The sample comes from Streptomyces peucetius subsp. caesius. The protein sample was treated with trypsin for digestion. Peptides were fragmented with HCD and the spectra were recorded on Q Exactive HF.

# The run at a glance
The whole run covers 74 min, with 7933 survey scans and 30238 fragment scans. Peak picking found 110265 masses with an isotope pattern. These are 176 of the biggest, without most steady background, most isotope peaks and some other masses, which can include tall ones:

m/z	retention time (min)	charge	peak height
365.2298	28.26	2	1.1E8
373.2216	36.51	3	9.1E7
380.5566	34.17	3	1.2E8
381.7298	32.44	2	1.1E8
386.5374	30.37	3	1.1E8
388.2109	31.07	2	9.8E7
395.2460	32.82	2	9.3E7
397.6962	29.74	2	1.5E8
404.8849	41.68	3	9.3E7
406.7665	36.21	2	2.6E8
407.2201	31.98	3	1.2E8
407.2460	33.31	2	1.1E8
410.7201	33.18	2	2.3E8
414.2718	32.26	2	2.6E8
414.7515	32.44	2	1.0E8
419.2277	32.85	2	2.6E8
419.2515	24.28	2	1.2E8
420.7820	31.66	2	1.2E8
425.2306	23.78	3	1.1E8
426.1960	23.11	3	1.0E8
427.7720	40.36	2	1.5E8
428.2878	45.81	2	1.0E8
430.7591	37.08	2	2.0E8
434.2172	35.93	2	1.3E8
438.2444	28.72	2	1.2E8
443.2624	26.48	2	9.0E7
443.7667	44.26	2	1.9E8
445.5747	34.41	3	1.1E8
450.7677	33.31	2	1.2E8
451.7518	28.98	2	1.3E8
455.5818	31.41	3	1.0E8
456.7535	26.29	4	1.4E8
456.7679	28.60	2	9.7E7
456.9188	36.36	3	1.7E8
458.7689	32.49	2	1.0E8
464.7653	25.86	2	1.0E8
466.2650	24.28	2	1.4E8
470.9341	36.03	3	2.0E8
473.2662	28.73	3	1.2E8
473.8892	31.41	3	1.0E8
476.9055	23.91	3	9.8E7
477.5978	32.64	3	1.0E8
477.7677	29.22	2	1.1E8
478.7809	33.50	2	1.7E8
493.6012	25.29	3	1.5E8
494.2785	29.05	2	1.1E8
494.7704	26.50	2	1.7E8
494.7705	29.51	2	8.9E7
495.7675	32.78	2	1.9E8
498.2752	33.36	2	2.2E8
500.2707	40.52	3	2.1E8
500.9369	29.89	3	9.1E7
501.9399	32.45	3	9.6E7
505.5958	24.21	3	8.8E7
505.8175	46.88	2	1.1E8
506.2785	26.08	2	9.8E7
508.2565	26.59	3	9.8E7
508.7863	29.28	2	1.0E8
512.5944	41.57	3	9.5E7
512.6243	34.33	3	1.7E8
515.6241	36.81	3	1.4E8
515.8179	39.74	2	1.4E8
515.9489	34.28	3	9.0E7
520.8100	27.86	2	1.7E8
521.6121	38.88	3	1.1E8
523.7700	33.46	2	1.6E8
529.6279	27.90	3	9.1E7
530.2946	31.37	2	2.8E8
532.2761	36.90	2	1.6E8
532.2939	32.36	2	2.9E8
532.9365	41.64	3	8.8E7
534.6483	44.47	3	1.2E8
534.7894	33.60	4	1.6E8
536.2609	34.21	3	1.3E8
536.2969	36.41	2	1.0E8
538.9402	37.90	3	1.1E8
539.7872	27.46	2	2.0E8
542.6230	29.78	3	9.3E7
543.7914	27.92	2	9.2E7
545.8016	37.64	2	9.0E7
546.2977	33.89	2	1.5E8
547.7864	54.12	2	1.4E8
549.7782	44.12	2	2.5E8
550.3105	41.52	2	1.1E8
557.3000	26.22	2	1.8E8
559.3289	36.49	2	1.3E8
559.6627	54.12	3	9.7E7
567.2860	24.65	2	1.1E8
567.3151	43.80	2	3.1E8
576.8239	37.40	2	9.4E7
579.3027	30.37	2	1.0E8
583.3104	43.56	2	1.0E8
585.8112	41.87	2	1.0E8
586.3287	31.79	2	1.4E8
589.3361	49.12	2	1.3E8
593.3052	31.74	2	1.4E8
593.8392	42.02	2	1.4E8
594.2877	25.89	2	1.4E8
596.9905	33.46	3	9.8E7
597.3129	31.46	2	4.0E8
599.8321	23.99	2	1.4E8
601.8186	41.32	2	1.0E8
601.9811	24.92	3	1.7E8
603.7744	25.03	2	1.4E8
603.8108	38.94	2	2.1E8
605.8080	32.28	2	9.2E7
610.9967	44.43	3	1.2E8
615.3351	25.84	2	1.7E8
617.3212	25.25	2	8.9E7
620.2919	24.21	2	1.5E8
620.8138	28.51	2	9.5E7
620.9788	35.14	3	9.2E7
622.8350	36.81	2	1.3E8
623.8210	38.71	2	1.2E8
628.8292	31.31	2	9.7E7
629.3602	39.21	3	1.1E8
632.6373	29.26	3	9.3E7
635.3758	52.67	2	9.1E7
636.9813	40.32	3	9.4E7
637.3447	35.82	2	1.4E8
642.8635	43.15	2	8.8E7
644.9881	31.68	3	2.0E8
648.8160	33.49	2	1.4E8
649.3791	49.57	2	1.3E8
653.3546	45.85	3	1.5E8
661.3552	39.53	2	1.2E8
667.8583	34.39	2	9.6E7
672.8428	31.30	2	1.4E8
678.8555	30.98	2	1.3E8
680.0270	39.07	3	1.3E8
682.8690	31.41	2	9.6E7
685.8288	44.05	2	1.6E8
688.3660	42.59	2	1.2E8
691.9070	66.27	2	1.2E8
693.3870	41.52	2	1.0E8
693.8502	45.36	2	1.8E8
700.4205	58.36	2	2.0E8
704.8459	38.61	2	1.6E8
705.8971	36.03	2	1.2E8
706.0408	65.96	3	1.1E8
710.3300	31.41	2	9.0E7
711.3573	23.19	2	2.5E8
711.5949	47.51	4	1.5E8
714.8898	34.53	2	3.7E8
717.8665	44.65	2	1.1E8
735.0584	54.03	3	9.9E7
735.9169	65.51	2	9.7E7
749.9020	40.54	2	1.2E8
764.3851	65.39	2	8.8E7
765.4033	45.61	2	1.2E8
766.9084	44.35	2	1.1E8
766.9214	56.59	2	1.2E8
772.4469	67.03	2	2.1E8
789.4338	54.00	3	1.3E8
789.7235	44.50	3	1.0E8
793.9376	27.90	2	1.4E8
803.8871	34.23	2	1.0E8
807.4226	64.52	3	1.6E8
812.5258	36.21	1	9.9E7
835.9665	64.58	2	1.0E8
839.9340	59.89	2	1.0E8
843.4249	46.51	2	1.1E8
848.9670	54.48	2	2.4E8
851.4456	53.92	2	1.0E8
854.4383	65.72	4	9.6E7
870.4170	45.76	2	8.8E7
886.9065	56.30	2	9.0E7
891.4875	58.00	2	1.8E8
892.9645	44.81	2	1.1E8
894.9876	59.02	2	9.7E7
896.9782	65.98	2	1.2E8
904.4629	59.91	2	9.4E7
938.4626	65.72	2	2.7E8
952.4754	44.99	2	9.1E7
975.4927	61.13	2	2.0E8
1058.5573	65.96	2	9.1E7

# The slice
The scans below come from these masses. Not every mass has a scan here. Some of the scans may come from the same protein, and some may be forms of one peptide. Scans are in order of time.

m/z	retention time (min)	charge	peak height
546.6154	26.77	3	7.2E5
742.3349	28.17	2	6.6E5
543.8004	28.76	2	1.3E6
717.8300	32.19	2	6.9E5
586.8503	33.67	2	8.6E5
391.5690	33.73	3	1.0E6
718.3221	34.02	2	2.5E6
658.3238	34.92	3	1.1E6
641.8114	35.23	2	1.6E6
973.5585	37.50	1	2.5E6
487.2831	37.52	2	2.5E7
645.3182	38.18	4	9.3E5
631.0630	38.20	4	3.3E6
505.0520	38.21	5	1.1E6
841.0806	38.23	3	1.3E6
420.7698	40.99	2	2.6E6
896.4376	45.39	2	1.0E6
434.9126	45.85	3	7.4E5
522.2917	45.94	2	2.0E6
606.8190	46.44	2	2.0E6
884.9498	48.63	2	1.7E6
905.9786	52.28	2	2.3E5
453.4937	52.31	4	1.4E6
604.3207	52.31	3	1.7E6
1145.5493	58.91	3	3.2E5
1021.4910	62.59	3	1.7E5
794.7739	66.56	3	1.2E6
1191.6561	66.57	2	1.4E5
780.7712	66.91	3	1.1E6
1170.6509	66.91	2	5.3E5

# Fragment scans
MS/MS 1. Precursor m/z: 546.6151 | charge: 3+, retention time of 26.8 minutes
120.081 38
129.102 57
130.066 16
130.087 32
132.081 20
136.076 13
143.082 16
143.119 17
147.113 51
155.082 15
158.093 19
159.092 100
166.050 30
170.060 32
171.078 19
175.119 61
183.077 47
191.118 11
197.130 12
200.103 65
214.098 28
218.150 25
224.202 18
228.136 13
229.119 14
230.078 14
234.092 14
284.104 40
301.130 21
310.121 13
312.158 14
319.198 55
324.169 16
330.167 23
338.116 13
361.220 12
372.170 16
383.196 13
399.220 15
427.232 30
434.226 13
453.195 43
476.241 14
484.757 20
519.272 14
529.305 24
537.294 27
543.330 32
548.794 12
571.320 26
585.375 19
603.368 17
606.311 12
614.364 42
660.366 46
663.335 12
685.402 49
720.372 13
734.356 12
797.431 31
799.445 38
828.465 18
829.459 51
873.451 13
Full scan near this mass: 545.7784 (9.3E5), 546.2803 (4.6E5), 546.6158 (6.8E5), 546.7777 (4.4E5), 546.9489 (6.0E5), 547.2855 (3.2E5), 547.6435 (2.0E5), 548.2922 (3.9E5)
Candidate: AQLNDADLHGQQSLK (secure, 99%)
Peak assignments: 147.113 y1 | 660.366 y6 | 797.431 y7 | 399.220 y7^2+ | 548.794 y10^2+ | 606.311 y11^2+ | 663.335 y12^2+ | 200.103 b2 | 427.232 b4 | 129.102 y1-H2O | 130.087 y1-NH3 | 183.077 b2-NH3

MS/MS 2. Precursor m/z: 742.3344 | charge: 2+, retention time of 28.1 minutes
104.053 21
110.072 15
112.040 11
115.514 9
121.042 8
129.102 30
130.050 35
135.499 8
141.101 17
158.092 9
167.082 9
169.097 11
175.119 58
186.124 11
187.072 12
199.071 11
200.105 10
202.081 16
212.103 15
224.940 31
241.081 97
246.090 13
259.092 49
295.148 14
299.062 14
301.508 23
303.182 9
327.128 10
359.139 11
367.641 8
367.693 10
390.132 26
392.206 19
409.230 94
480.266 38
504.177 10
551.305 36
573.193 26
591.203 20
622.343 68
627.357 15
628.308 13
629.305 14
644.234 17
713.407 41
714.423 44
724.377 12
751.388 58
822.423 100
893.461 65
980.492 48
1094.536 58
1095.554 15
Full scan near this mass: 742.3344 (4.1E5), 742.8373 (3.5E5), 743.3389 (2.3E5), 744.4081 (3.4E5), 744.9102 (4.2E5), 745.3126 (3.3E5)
Candidate: (ac)-SEMNSAAEAAAPHR (secure, 99%)
Peak assignments: 175.119 y1 | 409.230 y3 | 480.266 y4 | 551.305 y5 | 622.343 y6 | 751.388 y7 | 822.423 y8 | 893.461 y9 | 980.492 y10 | 1094.536 y11 | 130.050 b1 | 259.092 b2 | 390.132 b3 | 504.177 b4 | 591.203 b5 | 158.092 y1-NH3 | 295.148 y2-NH3 | 392.206 y3-NH3 | 241.081 b2-H2O | 573.193 b5-H2O | 644.234 b6-H2O | 141.101 int(AP-CO) | 169.097 int(AP) | 202.081 int(NS) | 246.090 int(MN) | 104.053 immonium M | 110.072 immonium H

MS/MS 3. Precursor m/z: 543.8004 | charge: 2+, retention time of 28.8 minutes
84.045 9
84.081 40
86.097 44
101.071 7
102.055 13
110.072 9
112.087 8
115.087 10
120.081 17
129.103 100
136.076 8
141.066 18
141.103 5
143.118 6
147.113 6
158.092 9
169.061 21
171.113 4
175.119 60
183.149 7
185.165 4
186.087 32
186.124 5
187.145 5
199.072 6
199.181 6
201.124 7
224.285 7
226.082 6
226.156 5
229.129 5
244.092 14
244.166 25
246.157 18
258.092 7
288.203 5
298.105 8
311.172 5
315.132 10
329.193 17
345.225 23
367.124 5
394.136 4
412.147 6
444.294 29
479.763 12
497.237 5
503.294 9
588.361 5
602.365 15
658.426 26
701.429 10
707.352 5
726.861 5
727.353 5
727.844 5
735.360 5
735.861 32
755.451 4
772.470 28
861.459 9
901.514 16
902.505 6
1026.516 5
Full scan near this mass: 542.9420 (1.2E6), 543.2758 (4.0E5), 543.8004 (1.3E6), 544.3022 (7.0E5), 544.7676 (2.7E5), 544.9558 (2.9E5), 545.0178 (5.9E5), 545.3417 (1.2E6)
Candidate: ANENLTVVAR (secure, 99%)
Peak assignments: 175.119 y1 | 246.157 y2 | 345.225 y3 | 444.294 y4 | 658.426 y6 | 772.470 y7 | 901.514 y8 | 186.087 b2 | 315.132 b3 | 229.129 y2-NH3 | 169.061 b2-NH3 | 298.105 b3-NH3 | 412.147 b4-NH3 | 158.092 a2 | 84.045 immonium E-H2O | 86.097 immonium L/I | 102.055 immonium E | 112.087 immonium R-NH3
Looks chimeric with: AGPC(cam)VVTQVR, charge 2, m/z 543.79; its peaks: 503.294 y4 | 602.365 y5 | 701.429 y6 | 861.459 y7

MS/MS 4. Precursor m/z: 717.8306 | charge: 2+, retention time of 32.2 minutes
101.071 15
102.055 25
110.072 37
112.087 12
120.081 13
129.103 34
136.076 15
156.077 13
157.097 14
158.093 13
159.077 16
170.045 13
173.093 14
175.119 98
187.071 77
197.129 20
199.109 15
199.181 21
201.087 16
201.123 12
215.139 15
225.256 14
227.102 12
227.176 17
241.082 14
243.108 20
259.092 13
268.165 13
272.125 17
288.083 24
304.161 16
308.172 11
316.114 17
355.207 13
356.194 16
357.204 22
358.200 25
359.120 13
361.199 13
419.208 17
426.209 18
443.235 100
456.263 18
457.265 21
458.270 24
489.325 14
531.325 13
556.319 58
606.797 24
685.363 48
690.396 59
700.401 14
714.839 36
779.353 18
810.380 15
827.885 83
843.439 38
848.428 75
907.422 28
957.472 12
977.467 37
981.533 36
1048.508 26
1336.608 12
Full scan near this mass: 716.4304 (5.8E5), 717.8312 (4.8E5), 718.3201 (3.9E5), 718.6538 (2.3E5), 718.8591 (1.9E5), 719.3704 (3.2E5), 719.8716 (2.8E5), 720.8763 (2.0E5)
Candidate: VGDDAEYELPNGR (secure, 99%)
Peak assignments: 175.119 y1 | 443.235 y4 | 556.319 y5 | 685.363 y6 | 848.428 y7 | 977.467 y8 | 1048.508 y9 | 157.097 b2 | 272.125 b3 | 158.093 y1-NH3 | 426.209 y4-NH3 | 129.103 a2 | 288.083 int(GDD) | 316.114 int(DAE) | 359.120 int(GDDA) | 102.055 immonium E | 112.087 immonium R-NH3 | 136.076 immonium Y

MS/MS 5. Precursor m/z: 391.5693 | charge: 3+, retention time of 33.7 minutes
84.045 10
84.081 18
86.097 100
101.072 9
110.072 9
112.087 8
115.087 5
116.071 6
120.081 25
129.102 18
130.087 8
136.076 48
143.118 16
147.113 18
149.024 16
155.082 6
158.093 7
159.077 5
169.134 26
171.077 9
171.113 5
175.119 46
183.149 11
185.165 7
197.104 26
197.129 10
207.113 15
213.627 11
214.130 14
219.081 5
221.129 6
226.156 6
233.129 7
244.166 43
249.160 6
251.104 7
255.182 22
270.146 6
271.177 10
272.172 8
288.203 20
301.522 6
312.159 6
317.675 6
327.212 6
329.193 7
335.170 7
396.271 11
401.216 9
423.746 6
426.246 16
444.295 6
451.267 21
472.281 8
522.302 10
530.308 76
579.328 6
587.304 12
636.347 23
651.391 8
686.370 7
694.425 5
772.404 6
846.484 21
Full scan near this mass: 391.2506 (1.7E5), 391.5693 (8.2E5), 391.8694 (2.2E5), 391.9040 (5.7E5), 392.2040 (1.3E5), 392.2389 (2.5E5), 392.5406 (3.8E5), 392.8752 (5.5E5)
Candidate: LGRPLGGAYLR (secure, 99%)
Peak assignments: 175.119 y1 | 288.203 y2 | 451.267 y3 | 522.302 y4 | 579.328 y5 | 636.347 y6 | 846.484 y8 | 423.746 y8^2+ | 530.308 y10^2+ | 171.113 b2 | 327.212 b3 | 651.391 b7 | 158.093 y1-NH3 | 271.177 y2-NH3 | 143.118 a2 | 214.130 int(GR) | 86.097 immonium L/I | 112.087 immonium R-NH3 | 136.076 immonium Y

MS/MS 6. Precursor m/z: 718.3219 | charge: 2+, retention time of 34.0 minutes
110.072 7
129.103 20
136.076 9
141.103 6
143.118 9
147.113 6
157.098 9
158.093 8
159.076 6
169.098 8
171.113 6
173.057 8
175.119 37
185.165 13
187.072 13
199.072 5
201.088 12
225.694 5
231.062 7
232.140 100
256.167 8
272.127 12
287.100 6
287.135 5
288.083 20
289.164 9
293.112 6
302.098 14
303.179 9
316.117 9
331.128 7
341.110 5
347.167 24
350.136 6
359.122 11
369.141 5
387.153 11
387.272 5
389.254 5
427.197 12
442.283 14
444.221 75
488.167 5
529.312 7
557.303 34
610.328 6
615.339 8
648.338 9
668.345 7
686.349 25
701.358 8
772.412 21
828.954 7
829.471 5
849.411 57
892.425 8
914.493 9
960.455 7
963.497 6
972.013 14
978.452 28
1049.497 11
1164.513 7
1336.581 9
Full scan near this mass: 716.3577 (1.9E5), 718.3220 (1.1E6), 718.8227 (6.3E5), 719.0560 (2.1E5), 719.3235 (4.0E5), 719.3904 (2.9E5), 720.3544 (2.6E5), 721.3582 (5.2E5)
Compared with scan 4, this peptide measures about 0.98 Da heavier. Recurring here: scan 4's b2, b3 and y1. Moved by the same mass: that scan's y4 to 444.221, y5 to 557.303, y6 to 686.349, y7 to 849.411, y8 to 978.452.
Candidate: VGDDAEYELPN(deam)GR (secure, 99%)
Peak assignments: 175.119 y1 | 232.140 y2 | 347.167 y3 | 444.221 y4 | 557.303 y5 | 686.349 y6 | 849.411 y7 | 978.452 y8 | 1049.497 y9 | 1164.513 y10 | 1336.581 y12 | 157.098 b2 | 272.127 b3 | 387.153 b4 | 158.093 y1-NH3 | 427.197 y4-NH3 | 668.345 y6-H2O | 960.455 y8-H2O | 369.141 b4-H2O | 129.103 a2 | 159.076 int(DA-CO) | 173.057 int(GD) | 187.072 int(DA) | 201.088 int(AE) | 231.062 int(DD) | 288.083 int(GDD) | 293.112 int(EY) | 302.098 int(DDA) | 316.117 int(DAE) | 359.122 int(GDDA) | 136.076 immonium Y

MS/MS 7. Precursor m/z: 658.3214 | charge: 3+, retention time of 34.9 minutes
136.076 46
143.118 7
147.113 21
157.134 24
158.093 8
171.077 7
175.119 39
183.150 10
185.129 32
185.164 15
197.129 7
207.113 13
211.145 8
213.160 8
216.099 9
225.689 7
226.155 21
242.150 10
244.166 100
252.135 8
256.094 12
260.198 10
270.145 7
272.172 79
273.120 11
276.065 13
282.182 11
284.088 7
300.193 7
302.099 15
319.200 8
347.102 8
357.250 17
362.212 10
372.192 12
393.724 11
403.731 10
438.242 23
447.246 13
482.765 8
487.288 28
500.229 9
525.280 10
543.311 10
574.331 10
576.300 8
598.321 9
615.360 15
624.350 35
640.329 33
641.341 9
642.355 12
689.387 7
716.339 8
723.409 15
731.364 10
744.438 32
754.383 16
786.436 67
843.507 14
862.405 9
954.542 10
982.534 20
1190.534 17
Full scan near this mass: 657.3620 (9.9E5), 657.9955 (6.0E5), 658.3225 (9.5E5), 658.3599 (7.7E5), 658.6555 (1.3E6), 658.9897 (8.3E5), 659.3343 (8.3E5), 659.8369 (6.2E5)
Candidate: LAAYAGHVGGDVMDEPATAK (probable, 90%)
Peak assignments: 147.113 y1 | 319.200 y3 | 487.288 y5 | 731.364 y7 | 862.405 y8 | 1190.534 y12 | 185.129 b2 | 598.321 y6-H2O | 157.134 a2 | 136.076 immonium Y

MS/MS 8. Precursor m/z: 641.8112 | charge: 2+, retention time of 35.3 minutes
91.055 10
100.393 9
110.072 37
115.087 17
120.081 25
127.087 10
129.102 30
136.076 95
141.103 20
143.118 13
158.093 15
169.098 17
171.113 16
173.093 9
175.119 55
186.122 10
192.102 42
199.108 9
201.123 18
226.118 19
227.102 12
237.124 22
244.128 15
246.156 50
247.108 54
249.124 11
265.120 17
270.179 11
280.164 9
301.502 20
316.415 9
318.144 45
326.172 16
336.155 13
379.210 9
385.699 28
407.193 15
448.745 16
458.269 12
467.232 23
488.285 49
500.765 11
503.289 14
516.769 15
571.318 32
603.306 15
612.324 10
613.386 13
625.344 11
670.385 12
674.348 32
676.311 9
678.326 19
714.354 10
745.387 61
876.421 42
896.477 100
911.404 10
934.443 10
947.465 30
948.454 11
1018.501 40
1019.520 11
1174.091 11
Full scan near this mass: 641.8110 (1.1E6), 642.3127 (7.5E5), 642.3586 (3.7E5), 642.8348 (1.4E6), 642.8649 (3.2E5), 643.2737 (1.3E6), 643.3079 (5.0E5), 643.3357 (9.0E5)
Candidate: YTAAMAADIEAR (secure, 99%)
Peak assignments: 175.119 y1 | 246.156 y2 | 488.285 y4 | 603.306 y5 | 674.348 y6 | 745.387 y7 | 876.421 y8 | 947.465 y9 | 1018.501 y10 | 265.120 b2 | 336.155 b3 | 407.193 b4 | 158.093 y1-NH3 | 247.108 b2-H2O | 318.144 b3-H2O | 237.124 a2 | 173.093 int(TA) | 226.118 int(TAA-H2O) | 244.128 int(TAA) | 136.076 immonium Y

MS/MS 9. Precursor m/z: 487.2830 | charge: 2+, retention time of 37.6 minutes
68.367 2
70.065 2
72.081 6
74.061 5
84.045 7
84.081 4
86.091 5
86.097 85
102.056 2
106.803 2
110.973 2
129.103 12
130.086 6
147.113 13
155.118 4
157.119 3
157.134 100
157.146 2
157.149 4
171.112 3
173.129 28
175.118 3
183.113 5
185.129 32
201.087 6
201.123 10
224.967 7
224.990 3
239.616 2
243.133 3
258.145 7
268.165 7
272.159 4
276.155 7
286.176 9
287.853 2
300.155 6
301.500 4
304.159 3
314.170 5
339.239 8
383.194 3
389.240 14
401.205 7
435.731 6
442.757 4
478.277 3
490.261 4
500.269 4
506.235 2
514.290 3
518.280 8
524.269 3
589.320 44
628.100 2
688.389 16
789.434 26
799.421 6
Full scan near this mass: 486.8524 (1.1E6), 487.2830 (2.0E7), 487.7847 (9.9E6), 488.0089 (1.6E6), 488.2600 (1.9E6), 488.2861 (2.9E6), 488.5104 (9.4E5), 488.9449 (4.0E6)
Candidate: ALTVAELEK (secure, 99%)
Peak assignments: 147.113 y1 | 276.155 y2 | 389.240 y3 | 518.280 y4 | 589.320 y5 | 688.389 y6 | 789.434 y7 | 185.129 b2 | 286.176 b3 | 129.103 y1-H2O | 130.086 y1-NH3 | 258.145 y2-H2O | 500.269 y4-H2O | 442.757 y8-H2O^2+ | 268.165 b3-H2O | 157.134 a2 | 478.277 prec-H2O^2+ | 171.112 int(VA) | 173.129 int(TV-CO) | 183.113 int(TV-H2O) | 201.087 int(AE) | 201.123 int(TV) | 243.133 int(EL) | 272.159 int(TVA) | 300.155 int(VAE) | 314.170 int(AEL) | 401.205 int(TVAE) | 72.081 immonium V | 74.061 immonium T | 84.045 immonium E-H2O | 84.081 immonium K-NH3 | 86.097 immonium L/I | 102.056 immonium E

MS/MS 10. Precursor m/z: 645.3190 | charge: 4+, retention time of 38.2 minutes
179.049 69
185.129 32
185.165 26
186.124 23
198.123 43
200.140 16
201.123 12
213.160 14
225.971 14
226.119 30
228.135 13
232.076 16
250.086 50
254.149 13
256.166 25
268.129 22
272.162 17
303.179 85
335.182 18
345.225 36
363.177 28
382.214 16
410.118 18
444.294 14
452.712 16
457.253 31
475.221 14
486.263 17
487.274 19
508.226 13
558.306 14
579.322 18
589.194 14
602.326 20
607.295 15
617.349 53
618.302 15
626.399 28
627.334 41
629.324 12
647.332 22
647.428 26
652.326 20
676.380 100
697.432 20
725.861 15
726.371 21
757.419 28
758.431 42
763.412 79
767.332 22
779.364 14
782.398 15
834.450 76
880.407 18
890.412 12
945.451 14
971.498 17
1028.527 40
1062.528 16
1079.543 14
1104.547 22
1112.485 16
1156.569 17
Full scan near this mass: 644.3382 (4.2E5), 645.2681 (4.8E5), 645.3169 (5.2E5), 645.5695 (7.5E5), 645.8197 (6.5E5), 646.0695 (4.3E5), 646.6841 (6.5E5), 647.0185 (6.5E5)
Candidate: GKDDGK(cam)GGDQIFFQGHASPGIYAR (outside chance, 15%) / GK(cam)DDGKGGDQIFFQGHASPGIYAR (outside chance, 10%)
Peak assignments for the leading candidate: 579.322 y5 | 676.380 y6 | 763.412 y7 | 382.214 y7^2+ | 834.450 y8 | 971.498 y9 | 486.263 y9^2+ | 1028.527 y10 | 1156.569 y11 | 652.326 y12^2+ | 725.861 y13^2+ | 782.398 y14^2+ | 186.124 b2 | 508.226 b10^2+

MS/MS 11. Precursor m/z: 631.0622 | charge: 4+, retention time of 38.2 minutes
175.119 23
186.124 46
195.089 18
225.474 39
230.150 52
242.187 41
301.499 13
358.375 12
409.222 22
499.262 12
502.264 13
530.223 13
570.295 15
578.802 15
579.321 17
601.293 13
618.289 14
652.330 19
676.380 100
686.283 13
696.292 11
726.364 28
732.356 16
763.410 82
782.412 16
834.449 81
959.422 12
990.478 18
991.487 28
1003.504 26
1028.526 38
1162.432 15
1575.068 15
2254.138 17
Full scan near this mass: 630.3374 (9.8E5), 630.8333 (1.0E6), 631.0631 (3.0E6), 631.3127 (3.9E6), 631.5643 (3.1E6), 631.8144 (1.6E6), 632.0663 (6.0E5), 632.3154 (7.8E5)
Candidate: GKDDGKGGDQIFFQGHASPGIYAR (secure, 99%)
Peak assignments: 175.119 y1 | 409.222 y3 | 579.321 y5 | 676.380 y6 | 763.410 y7 | 834.449 y8 | 1028.526 y10 | 578.802 y11^2+ | 652.330 y12^2+ | 782.412 y14^2+ | 186.124 b2 | 601.293 b6 | 195.089 int(GH) | 502.264 int(PGIYA)

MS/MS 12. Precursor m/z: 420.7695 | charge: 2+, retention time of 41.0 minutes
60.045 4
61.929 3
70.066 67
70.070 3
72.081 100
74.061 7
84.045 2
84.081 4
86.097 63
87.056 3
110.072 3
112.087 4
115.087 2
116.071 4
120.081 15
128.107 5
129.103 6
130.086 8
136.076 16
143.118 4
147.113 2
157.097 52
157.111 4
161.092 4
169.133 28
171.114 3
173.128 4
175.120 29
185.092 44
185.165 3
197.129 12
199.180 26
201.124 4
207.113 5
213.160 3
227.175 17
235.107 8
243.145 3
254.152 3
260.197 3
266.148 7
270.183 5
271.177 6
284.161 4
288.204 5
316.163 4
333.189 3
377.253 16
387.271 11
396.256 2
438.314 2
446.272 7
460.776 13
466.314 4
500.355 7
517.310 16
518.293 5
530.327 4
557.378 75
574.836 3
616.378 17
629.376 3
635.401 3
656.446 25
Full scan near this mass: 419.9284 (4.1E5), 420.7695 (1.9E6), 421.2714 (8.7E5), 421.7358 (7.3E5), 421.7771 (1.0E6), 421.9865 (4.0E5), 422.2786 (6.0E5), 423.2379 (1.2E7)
Candidate: SPVGLVLR (secure, 99%)
Peak assignments: 175.120 y1 | 288.204 y2 | 387.271 y3 | 500.355 y4 | 557.378 y5 | 656.446 y6 | 377.253 y7^2+ | 185.092 b2 | 284.161 b3 | 271.177 y2-NH3 | 266.148 b3-H2O | 60.045 a1 | 157.097 a2 | 143.118 int(GL-CO) | 169.133 int(PV-CO) | 171.114 int(GL) | 185.165 int(LV-CO) | 197.129 int(PV) | 213.160 int(LV) | 254.152 int(PVG) | 270.183 int(VGL) | 70.066 immonium P | 72.081 immonium V | 86.097 immonium L/I | 112.087 immonium R-NH3

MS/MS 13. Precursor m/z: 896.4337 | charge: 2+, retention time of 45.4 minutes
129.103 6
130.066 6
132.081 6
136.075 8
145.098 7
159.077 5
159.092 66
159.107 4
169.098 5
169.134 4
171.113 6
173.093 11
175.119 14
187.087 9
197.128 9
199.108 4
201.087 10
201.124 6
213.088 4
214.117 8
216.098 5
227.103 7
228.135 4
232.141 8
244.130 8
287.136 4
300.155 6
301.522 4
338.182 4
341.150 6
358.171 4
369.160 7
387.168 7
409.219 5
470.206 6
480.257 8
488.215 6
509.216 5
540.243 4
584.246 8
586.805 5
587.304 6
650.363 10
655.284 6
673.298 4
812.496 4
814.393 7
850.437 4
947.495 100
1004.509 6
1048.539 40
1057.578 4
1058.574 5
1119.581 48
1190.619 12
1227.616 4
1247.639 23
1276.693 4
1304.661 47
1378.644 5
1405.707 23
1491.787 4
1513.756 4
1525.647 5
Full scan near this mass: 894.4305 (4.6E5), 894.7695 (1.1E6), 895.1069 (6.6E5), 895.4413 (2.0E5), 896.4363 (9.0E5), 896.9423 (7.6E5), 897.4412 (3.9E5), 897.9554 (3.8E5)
Candidate: EAWTGGAATPAEAVAAYR (probable, 90%)
Peak assignments: 175.119 y1 | 338.182 y2 | 409.219 y3 | 480.257 y4 | 650.363 y6 | 850.437 y8 | 947.495 y9 | 1048.539 y10 | 1119.581 y11 | 1190.619 y12 | 1247.639 y13 | 1304.661 y14 | 1405.707 y15 | 201.087 b2 | 387.168 b3 | 488.215 b4 | 673.298 b7 | 586.805 y12-H2O^2+ | 587.304 y12-NH3^2+ | 369.160 b3-H2O | 470.206 b4-H2O | 584.246 b6-H2O | 655.284 b7-H2O | 173.093 a2 | 159.077 int(TG) | 169.098 int(PA) | 171.113 int(AV) | 199.108 int(TP) | 216.098 int(TGG) | 244.130 int(AAT) | 287.136 int(TGGA) | 300.155 int(EAV) | 136.075 immonium Y | 159.092 immonium W

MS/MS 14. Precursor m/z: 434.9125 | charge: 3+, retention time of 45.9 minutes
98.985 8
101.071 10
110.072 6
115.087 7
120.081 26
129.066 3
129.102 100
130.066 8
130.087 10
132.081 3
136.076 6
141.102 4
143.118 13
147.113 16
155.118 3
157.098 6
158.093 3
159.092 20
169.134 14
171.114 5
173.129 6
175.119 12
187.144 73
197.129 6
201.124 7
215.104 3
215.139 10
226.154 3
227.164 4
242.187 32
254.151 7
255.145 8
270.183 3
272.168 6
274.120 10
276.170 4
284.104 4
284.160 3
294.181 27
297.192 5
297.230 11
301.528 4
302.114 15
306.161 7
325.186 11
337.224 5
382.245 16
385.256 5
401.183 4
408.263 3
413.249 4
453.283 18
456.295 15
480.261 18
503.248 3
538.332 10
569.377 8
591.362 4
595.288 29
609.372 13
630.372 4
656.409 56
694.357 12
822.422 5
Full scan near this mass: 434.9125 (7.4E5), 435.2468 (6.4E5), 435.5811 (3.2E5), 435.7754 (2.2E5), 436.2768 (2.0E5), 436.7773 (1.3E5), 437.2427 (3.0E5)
Candidate: GVKPVGAVDWFK (secure, 99%)
Peak assignments: 147.113 y1 | 294.181 y2 | 480.261 y3 | 595.288 y4 | 694.357 y5 | 822.422 y7 | 157.098 b2 | 382.245 b4 | 538.332 b6 | 609.372 b7 | 130.087 y1-NH3 | 276.170 y2-H2O | 591.362 b7-H2O | 129.102 a2 | 254.151 int(PVG) | 325.186 int(PVGA) | 401.183 int(VDW) | 120.081 immonium F | 159.092 immonium W

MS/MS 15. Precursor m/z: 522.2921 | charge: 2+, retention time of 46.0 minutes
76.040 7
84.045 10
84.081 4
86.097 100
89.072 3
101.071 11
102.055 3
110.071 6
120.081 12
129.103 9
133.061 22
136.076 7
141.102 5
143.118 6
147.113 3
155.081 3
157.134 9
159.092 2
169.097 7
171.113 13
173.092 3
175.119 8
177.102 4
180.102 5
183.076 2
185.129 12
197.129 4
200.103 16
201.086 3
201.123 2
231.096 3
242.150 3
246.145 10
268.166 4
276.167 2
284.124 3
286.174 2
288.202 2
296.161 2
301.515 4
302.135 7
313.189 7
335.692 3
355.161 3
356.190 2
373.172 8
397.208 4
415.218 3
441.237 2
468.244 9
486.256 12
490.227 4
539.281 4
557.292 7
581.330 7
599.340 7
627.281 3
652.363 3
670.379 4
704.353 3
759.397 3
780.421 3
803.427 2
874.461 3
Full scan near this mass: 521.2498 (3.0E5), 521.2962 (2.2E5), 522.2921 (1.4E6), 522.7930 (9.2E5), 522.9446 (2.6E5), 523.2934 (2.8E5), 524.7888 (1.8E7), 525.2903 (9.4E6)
Candidate: IATEALAQLGG (secure, 99%)
Peak assignments: 76.040 y1 | 133.061 y2 | 246.145 y3 | 185.129 b2 | 286.174 b3 | 415.218 b4 | 486.256 b5 | 599.340 b6 | 670.379 b7 | 356.190 y4-H2O | 268.166 b3-H2O | 397.208 b4-H2O | 468.244 b5-H2O | 581.330 b6-H2O | 652.363 b7-H2O | 780.421 b8-H2O | 157.134 a2 | 143.118 int(LG-CO) | 155.081 int(AT-H2O) | 171.113 int(LG) | 173.092 int(AT) | 183.076 int(EA-H2O) | 200.103 int(AQ) | 201.086 int(EA) | 231.096 int(TE) | 242.150 int(QL) | 284.124 int(ATE-H2O) | 302.135 int(ATE) | 313.189 int(LAQ) | 373.172 int(ATEA) | 84.045 immonium E-H2O | 86.097 immonium L/I | 101.071 immonium Q | 102.055 immonium E

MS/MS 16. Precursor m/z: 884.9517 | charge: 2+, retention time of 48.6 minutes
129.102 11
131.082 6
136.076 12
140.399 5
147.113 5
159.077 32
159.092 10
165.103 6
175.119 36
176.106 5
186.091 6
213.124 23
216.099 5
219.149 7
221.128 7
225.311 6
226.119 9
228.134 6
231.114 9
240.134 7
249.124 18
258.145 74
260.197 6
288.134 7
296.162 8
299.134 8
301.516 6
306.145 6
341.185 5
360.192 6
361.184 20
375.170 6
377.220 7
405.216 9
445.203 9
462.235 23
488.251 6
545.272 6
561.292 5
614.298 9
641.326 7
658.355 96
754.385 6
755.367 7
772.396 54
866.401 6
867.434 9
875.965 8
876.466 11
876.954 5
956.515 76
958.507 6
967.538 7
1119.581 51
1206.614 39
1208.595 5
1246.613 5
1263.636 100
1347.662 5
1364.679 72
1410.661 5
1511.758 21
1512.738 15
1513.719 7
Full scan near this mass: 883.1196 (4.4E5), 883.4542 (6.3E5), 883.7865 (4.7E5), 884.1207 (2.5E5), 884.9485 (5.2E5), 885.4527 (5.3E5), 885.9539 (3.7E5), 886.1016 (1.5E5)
Candidate: TGVFTGSYALNPVTGER (secure, 99%)
Peak assignments: 175.119 y1 | 361.184 y3 | 462.235 y4 | 658.355 y6 | 772.396 y7 | 956.515 y9 | 1119.581 y10 | 1206.614 y11 | 1263.636 y12 | 1364.679 y13 | 1511.758 y14 | 159.077 b2 | 258.145 b3 | 405.216 b4 | 1208.595 b12 | 445.203 y4-NH3 | 641.326 y6-NH3 | 754.385 y7-H2O | 755.367 y7-NH3 | 1246.613 y12-NH3 | 1347.662 y13-NH3 | 240.134 b3-H2O | 488.251 b5-H2O | 545.272 b6-H2O | 866.401 b9-H2O | 131.082 a2 | 377.220 a4 | 221.128 int(FT-CO) | 228.134 int(LN) | 231.114 int(FT-H2O) | 249.124 int(FT) | 288.134 int(FTG-H2O) | 306.145 int(FTG) | 136.076 immonium Y

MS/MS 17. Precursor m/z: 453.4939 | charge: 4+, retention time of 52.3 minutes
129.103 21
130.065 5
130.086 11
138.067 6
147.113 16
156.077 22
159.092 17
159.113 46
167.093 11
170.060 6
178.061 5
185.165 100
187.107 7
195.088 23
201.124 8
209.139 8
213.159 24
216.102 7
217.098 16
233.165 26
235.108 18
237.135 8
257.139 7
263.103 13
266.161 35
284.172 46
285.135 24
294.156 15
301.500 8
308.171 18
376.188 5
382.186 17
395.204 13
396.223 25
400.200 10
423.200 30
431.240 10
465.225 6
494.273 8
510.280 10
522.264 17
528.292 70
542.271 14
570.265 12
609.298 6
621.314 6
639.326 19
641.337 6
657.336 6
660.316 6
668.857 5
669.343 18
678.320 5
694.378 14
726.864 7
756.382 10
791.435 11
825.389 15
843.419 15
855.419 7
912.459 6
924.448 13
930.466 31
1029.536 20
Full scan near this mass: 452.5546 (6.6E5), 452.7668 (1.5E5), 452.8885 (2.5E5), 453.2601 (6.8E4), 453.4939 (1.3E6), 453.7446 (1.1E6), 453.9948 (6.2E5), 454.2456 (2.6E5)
Candidate: VLFDLGHVSSVEPFHK (secure, 99%)
Peak assignments: 147.113 y1 | 284.172 y2 | 431.240 y3 | 528.292 y4 | 657.336 y5 | 930.466 y8 | 1029.536 y9 | 668.857 y12^2+ | 213.159 b2 | 129.103 y1-H2O | 130.086 y1-NH3 | 266.161 y2-H2O | 510.280 y4-H2O | 639.326 y5-H2O | 912.459 y8-H2O | 185.165 a2 | 294.156 int(GHV) | 308.171 int(LGH) | 376.188 int(LFD) | 382.186 int(PFH) | 423.200 int(DLGH)

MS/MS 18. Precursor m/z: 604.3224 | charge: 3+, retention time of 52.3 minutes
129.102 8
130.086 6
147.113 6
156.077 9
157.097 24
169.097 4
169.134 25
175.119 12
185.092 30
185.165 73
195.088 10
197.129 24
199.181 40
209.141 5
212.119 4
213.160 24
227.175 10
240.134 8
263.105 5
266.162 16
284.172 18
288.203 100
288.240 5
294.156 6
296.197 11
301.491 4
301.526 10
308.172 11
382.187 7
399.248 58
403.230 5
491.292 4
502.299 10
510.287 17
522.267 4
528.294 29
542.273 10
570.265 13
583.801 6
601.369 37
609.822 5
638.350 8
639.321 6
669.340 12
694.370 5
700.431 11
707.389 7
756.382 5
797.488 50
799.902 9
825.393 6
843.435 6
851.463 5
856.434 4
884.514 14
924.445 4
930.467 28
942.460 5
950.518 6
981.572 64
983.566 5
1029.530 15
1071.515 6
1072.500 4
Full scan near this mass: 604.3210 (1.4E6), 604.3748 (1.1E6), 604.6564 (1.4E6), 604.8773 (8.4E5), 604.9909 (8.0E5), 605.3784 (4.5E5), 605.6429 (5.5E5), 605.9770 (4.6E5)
Same neutral mass as scan 17, in a different charge state and at about the same time. Recurring here: that scan's b2, y1, y2, y4, y8 and y9.
Candidate: VLFDLGHVSSVEPFHK (secure, 99%)
Peak assignments: 147.113 y1 | 284.172 y2 | 528.294 y4 | 843.435 y7 | 930.467 y8 | 1029.530 y9 | 583.801 y10^2+ | 799.902 y14^2+ | 213.160 b2 | 129.102 y1-H2O | 130.086 y1-NH3 | 266.162 y2-H2O | 639.321 y5-H2O | 950.518 b9-H2O | 185.165 a2 | 294.156 int(GHV) | 308.172 int(LGH) | 382.187 int(PFH)
Looks chimeric with: LIPSPVVVDIR, charge 2, m/z 604.38; its peaks: 175.119 y1 | 227.175 b2 | 288.203 y2 | 403.230 y3 | 502.299 y4 | 601.369 y5 | 700.431 y6 | 797.488 y7 | 884.514 y8 | 981.572 y9

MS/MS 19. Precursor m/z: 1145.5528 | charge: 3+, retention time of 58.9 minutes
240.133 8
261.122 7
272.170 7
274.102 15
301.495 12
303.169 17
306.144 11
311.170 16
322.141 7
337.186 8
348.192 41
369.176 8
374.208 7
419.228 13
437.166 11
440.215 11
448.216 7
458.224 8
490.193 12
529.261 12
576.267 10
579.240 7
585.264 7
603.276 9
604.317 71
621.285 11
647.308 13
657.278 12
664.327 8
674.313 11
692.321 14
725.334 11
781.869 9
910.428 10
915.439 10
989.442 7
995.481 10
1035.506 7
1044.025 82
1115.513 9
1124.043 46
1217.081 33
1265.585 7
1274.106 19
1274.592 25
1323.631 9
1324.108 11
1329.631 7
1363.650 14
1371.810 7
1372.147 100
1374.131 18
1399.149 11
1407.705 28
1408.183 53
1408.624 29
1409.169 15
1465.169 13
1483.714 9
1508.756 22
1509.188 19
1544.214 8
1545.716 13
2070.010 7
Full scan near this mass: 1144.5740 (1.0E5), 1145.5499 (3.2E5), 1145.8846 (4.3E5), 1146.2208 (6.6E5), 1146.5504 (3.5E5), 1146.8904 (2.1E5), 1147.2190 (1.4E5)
Candidate: LAYASDAPVNWC(cam)PGLGTVLANEEVTSDGRSER (probable, 90%)
Peak assignments: 604.317 y5 | 725.334 y13^2+ | 781.869 y14^2+ | 910.428 y17^2+ | 995.481 y19^2+ | 1044.025 y20^2+ | 1124.043 y21^2+ | 1217.081 y22^2+ | 1274.106 y23^2+ | 1323.631 y24^2+ | 1372.147 y25^2+ | 1407.705 y26^2+ | 1465.169 y27^2+ | 1544.214 y29^2+ | 348.192 b3 | 419.228 b4 | 621.285 b6 | 692.321 b7 | 1545.716 y14-NH3 | 2070.010 y20-NH3 | 1035.506 y20-NH3^2+ | 1115.513 y21-NH3^2+ | 1265.585 y23-NH3^2+ | 1363.650 y25-NH3^2+ | 1399.149 y26-NH3^2+ | 603.276 b6-H2O | 674.313 b7-H2O | 664.327 a7 | 274.102 int(ASD) | 306.144 int(AYA) | 311.170 int(PVN) | 322.141 int(YAS) | 437.166 int(YASD) | 657.278 int(PVNWC(cam))

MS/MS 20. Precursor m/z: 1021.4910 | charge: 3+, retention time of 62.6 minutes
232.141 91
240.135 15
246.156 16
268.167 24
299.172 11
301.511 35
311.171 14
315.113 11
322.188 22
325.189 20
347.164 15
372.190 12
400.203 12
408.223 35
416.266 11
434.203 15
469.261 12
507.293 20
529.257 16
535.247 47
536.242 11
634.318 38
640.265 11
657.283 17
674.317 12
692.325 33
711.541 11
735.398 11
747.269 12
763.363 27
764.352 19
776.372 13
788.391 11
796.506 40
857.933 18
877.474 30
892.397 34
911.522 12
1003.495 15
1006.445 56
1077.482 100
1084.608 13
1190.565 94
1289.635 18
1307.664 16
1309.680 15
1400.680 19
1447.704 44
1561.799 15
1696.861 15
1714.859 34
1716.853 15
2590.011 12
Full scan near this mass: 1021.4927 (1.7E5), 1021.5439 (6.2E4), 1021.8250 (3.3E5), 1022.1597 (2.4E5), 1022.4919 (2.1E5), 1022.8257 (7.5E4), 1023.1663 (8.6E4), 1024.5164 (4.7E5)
Candidate: LAYASDAPVNWC(cam)PGLGTVLANEEVTSDGR (secure, 99%)
Peak assignments: 232.141 y2 | 347.164 y3 | 434.203 y4 | 535.247 y5 | 634.318 y6 | 763.363 y7 | 892.397 y8 | 1006.445 y9 | 1077.482 y10 | 1190.565 y11 | 1289.635 y12 | 1447.704 y14 | 1714.859 y17 | 857.933 y17^2+ | 692.325 b7 | 1696.861 y17-H2O | 674.317 b7-H2O | 268.167 int(APV) | 299.172 int(LAN) | 311.171 int(PVN) | 315.113 int(C(cam)PG) | 325.189 int(PGLG) | 657.283 int(PVNWC(cam))

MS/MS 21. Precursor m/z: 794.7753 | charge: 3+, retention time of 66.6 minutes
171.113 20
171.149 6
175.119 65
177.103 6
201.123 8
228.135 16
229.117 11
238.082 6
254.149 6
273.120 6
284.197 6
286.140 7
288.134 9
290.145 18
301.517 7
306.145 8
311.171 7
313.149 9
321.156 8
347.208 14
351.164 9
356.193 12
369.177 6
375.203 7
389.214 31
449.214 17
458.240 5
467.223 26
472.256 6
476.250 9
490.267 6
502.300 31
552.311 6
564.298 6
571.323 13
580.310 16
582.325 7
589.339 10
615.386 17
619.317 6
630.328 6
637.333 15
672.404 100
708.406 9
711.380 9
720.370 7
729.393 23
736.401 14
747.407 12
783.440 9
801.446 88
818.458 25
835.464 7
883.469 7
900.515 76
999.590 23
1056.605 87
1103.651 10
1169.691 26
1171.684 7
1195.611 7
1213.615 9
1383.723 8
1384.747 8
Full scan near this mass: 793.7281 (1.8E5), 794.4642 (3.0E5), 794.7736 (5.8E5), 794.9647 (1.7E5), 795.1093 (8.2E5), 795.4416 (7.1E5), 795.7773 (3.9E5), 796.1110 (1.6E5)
Candidate: AVGFTLGTPGPSQLGVVEGLLVDR (probable, 85%) / AVGFTLGTPGPSQLGVVEGILVDR (outside chance, 15%)
Peak assignments for the leading candidate: 175.119 y1 | 290.145 y2 | 389.214 y3 | 502.300 y4 | 615.386 y5 | 672.404 y6 | 801.446 y7 | 900.515 y8 | 999.590 y9 | 1056.605 y10 | 1169.691 y11 | 818.458 y16^2+ | 171.113 b2 | 228.135 b3 | 375.203 b4 | 476.250 b5 | 589.339 b6 | 747.407 b8 | 1213.615 b13 | 1383.723 b15 | 273.120 y2-NH3 | 783.440 y7-H2O | 458.240 b5-H2O | 571.323 b6-H2O | 729.393 b8-H2O | 883.469 b10-H2O | 1195.611 b13-H2O | 347.208 a4 | 201.123 int(VE-CO) | 229.117 int(VE) | 284.197 int(GLL) | 286.140 int(VEG) | 288.134 int(GFT-H2O) | 306.145 int(GFT) | 313.149 int(PSQ) | 467.223 int(PGPSQ) | 580.310 int(PGPSQL) | 582.325 int(PSQLGV)

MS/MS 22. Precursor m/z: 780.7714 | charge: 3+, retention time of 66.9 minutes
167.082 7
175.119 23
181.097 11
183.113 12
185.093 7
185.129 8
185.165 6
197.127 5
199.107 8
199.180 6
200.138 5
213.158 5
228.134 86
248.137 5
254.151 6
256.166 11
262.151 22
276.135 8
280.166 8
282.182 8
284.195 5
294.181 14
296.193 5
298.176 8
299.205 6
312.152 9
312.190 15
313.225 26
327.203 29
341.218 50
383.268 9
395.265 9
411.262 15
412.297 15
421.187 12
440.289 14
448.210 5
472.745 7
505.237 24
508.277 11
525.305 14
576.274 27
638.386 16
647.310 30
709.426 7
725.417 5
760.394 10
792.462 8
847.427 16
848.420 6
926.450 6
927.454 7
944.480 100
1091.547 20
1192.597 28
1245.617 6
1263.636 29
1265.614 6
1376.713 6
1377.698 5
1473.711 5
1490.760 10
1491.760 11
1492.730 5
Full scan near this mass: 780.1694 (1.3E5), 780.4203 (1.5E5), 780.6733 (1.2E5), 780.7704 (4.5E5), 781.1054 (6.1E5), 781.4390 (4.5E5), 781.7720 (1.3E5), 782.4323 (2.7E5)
Candidate: GVAIVPTLVNIATFPSLAAGGESR (secure, 99%)
Peak assignments: 175.119 y1 | 262.151 y2 | 505.237 y5 | 576.274 y6 | 647.310 y7 | 760.394 y8 | 847.427 y9 | 944.480 y10 | 472.745 y10^2+ | 1091.547 y11 | 1192.597 y12 | 1263.636 y13 | 1376.713 y14 | 1490.760 y15 | 228.134 b3 | 341.218 b4 | 440.289 b5 | 638.386 b7 | 927.454 y10-NH3 | 1245.617 y13-H2O | 200.138 a3 | 313.225 a4 | 167.082 int(PS-H2O) | 181.097 int(PT-H2O) | 185.093 int(PS) | 185.129 int(AI) | 185.165 int(IV-CO) | 197.127 int(VP) | 199.107 int(PT) | 213.158 int(IV) | 256.166 int(LAA) | 280.166 int(VPT-H2O) | 284.195 int(VAI) | 294.181 int(PTL-H2O) | 298.176 int(VPT) | 312.190 int(PTL) | 327.203 int(LVN) | 383.268 int(VAIV) | 411.262 int(IVPT) | 525.305 int(PTLVN) | 1491.760 y15 isotope

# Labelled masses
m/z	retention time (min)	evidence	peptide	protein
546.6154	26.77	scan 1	AQLNDADLHGQQSLK	Secreted protein (A0ABY6IKR0)
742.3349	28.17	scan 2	(ac)-SEMNSAAEAAAPHR	leuS
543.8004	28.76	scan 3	ANENLTVVAR	Secreted protein (A0ABY6IKR0)
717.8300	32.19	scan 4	VGDDAEYELPNGR	-
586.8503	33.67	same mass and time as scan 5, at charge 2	LGRPLGGAYLR	Secreted protein (A0ABY6IKR0)
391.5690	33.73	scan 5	LGRPLGGAYLR	Secreted protein (A0ABY6IKR0)
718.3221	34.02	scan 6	VGDDAEYELPN(deam)GR	-
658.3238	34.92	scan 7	LAAYAGHVGGDVMDEPATAK	-
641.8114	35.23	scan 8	YTAAMAADIEAR	leuS
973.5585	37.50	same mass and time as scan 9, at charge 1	ALTVAELEK	-
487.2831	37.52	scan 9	ALTVAELEK	-
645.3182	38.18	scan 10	GKDDGK(cam)GGDQIFFQGHASPGIYAR (only a guess)	-
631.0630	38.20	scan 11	GKDDGKGGDQIFFQGHASPGIYAR	-
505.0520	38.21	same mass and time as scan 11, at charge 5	GKDDGKGGDQIFFQGHASPGIYAR	-
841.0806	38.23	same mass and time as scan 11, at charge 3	GKDDGKGGDQIFFQGHASPGIYAR	-
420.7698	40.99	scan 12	SPVGLVLR	TIGR03085 family metal-binding protein (A0ABY6I6I9)
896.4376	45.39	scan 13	EAWTGGAATPAEAVAAYR	leuS
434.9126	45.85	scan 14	GVKPVGAVDWFK	-
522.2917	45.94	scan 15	IATEALAQLGG	-
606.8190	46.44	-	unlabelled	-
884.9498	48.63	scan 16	TGVFTGSYALNPVTGER	leuS
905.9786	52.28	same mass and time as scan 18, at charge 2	VLFDLGHVSSVEPFHK	leuS
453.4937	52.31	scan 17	VLFDLGHVSSVEPFHK	leuS
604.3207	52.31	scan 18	VLFDLGHVSSVEPFHK	leuS
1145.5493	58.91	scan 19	LAYASDAPVNWC(cam)PGLGTVLANEEVTSDGRSER	leuS
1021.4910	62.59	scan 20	LAYASDAPVNWC(cam)PGLGTVLANEEVTSDGR	leuS
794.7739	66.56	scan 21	AVGFTLGTPGPSQLGVVEGLLVDR	-
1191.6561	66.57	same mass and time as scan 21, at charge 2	AVGFTLGTPGPSQLGVVEGLLVDR	-
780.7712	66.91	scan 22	GVAIVPTLVNIATFPSLAAGGESR	-
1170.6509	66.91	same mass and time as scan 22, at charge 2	GVAIVPTLVNIATFPSLAAGGESR	-

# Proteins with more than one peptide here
- Scans 1, 3 and 5: 3 peptides of Secreted protein (OGH68_12140, A0ABY6IKR0). These scans cover residues 138-148, 240-254 and 268-277 of its 424 residues.
- Scans 2, 8, 13, 16, 17, 18, 19 and 20: 7 peptides of Leucine--tRNA ligase (leuS, A0ABY6I516). These scans cover residues 2-27, 220-251, 355-372, 391-407 and 661-676 of its 950 residues.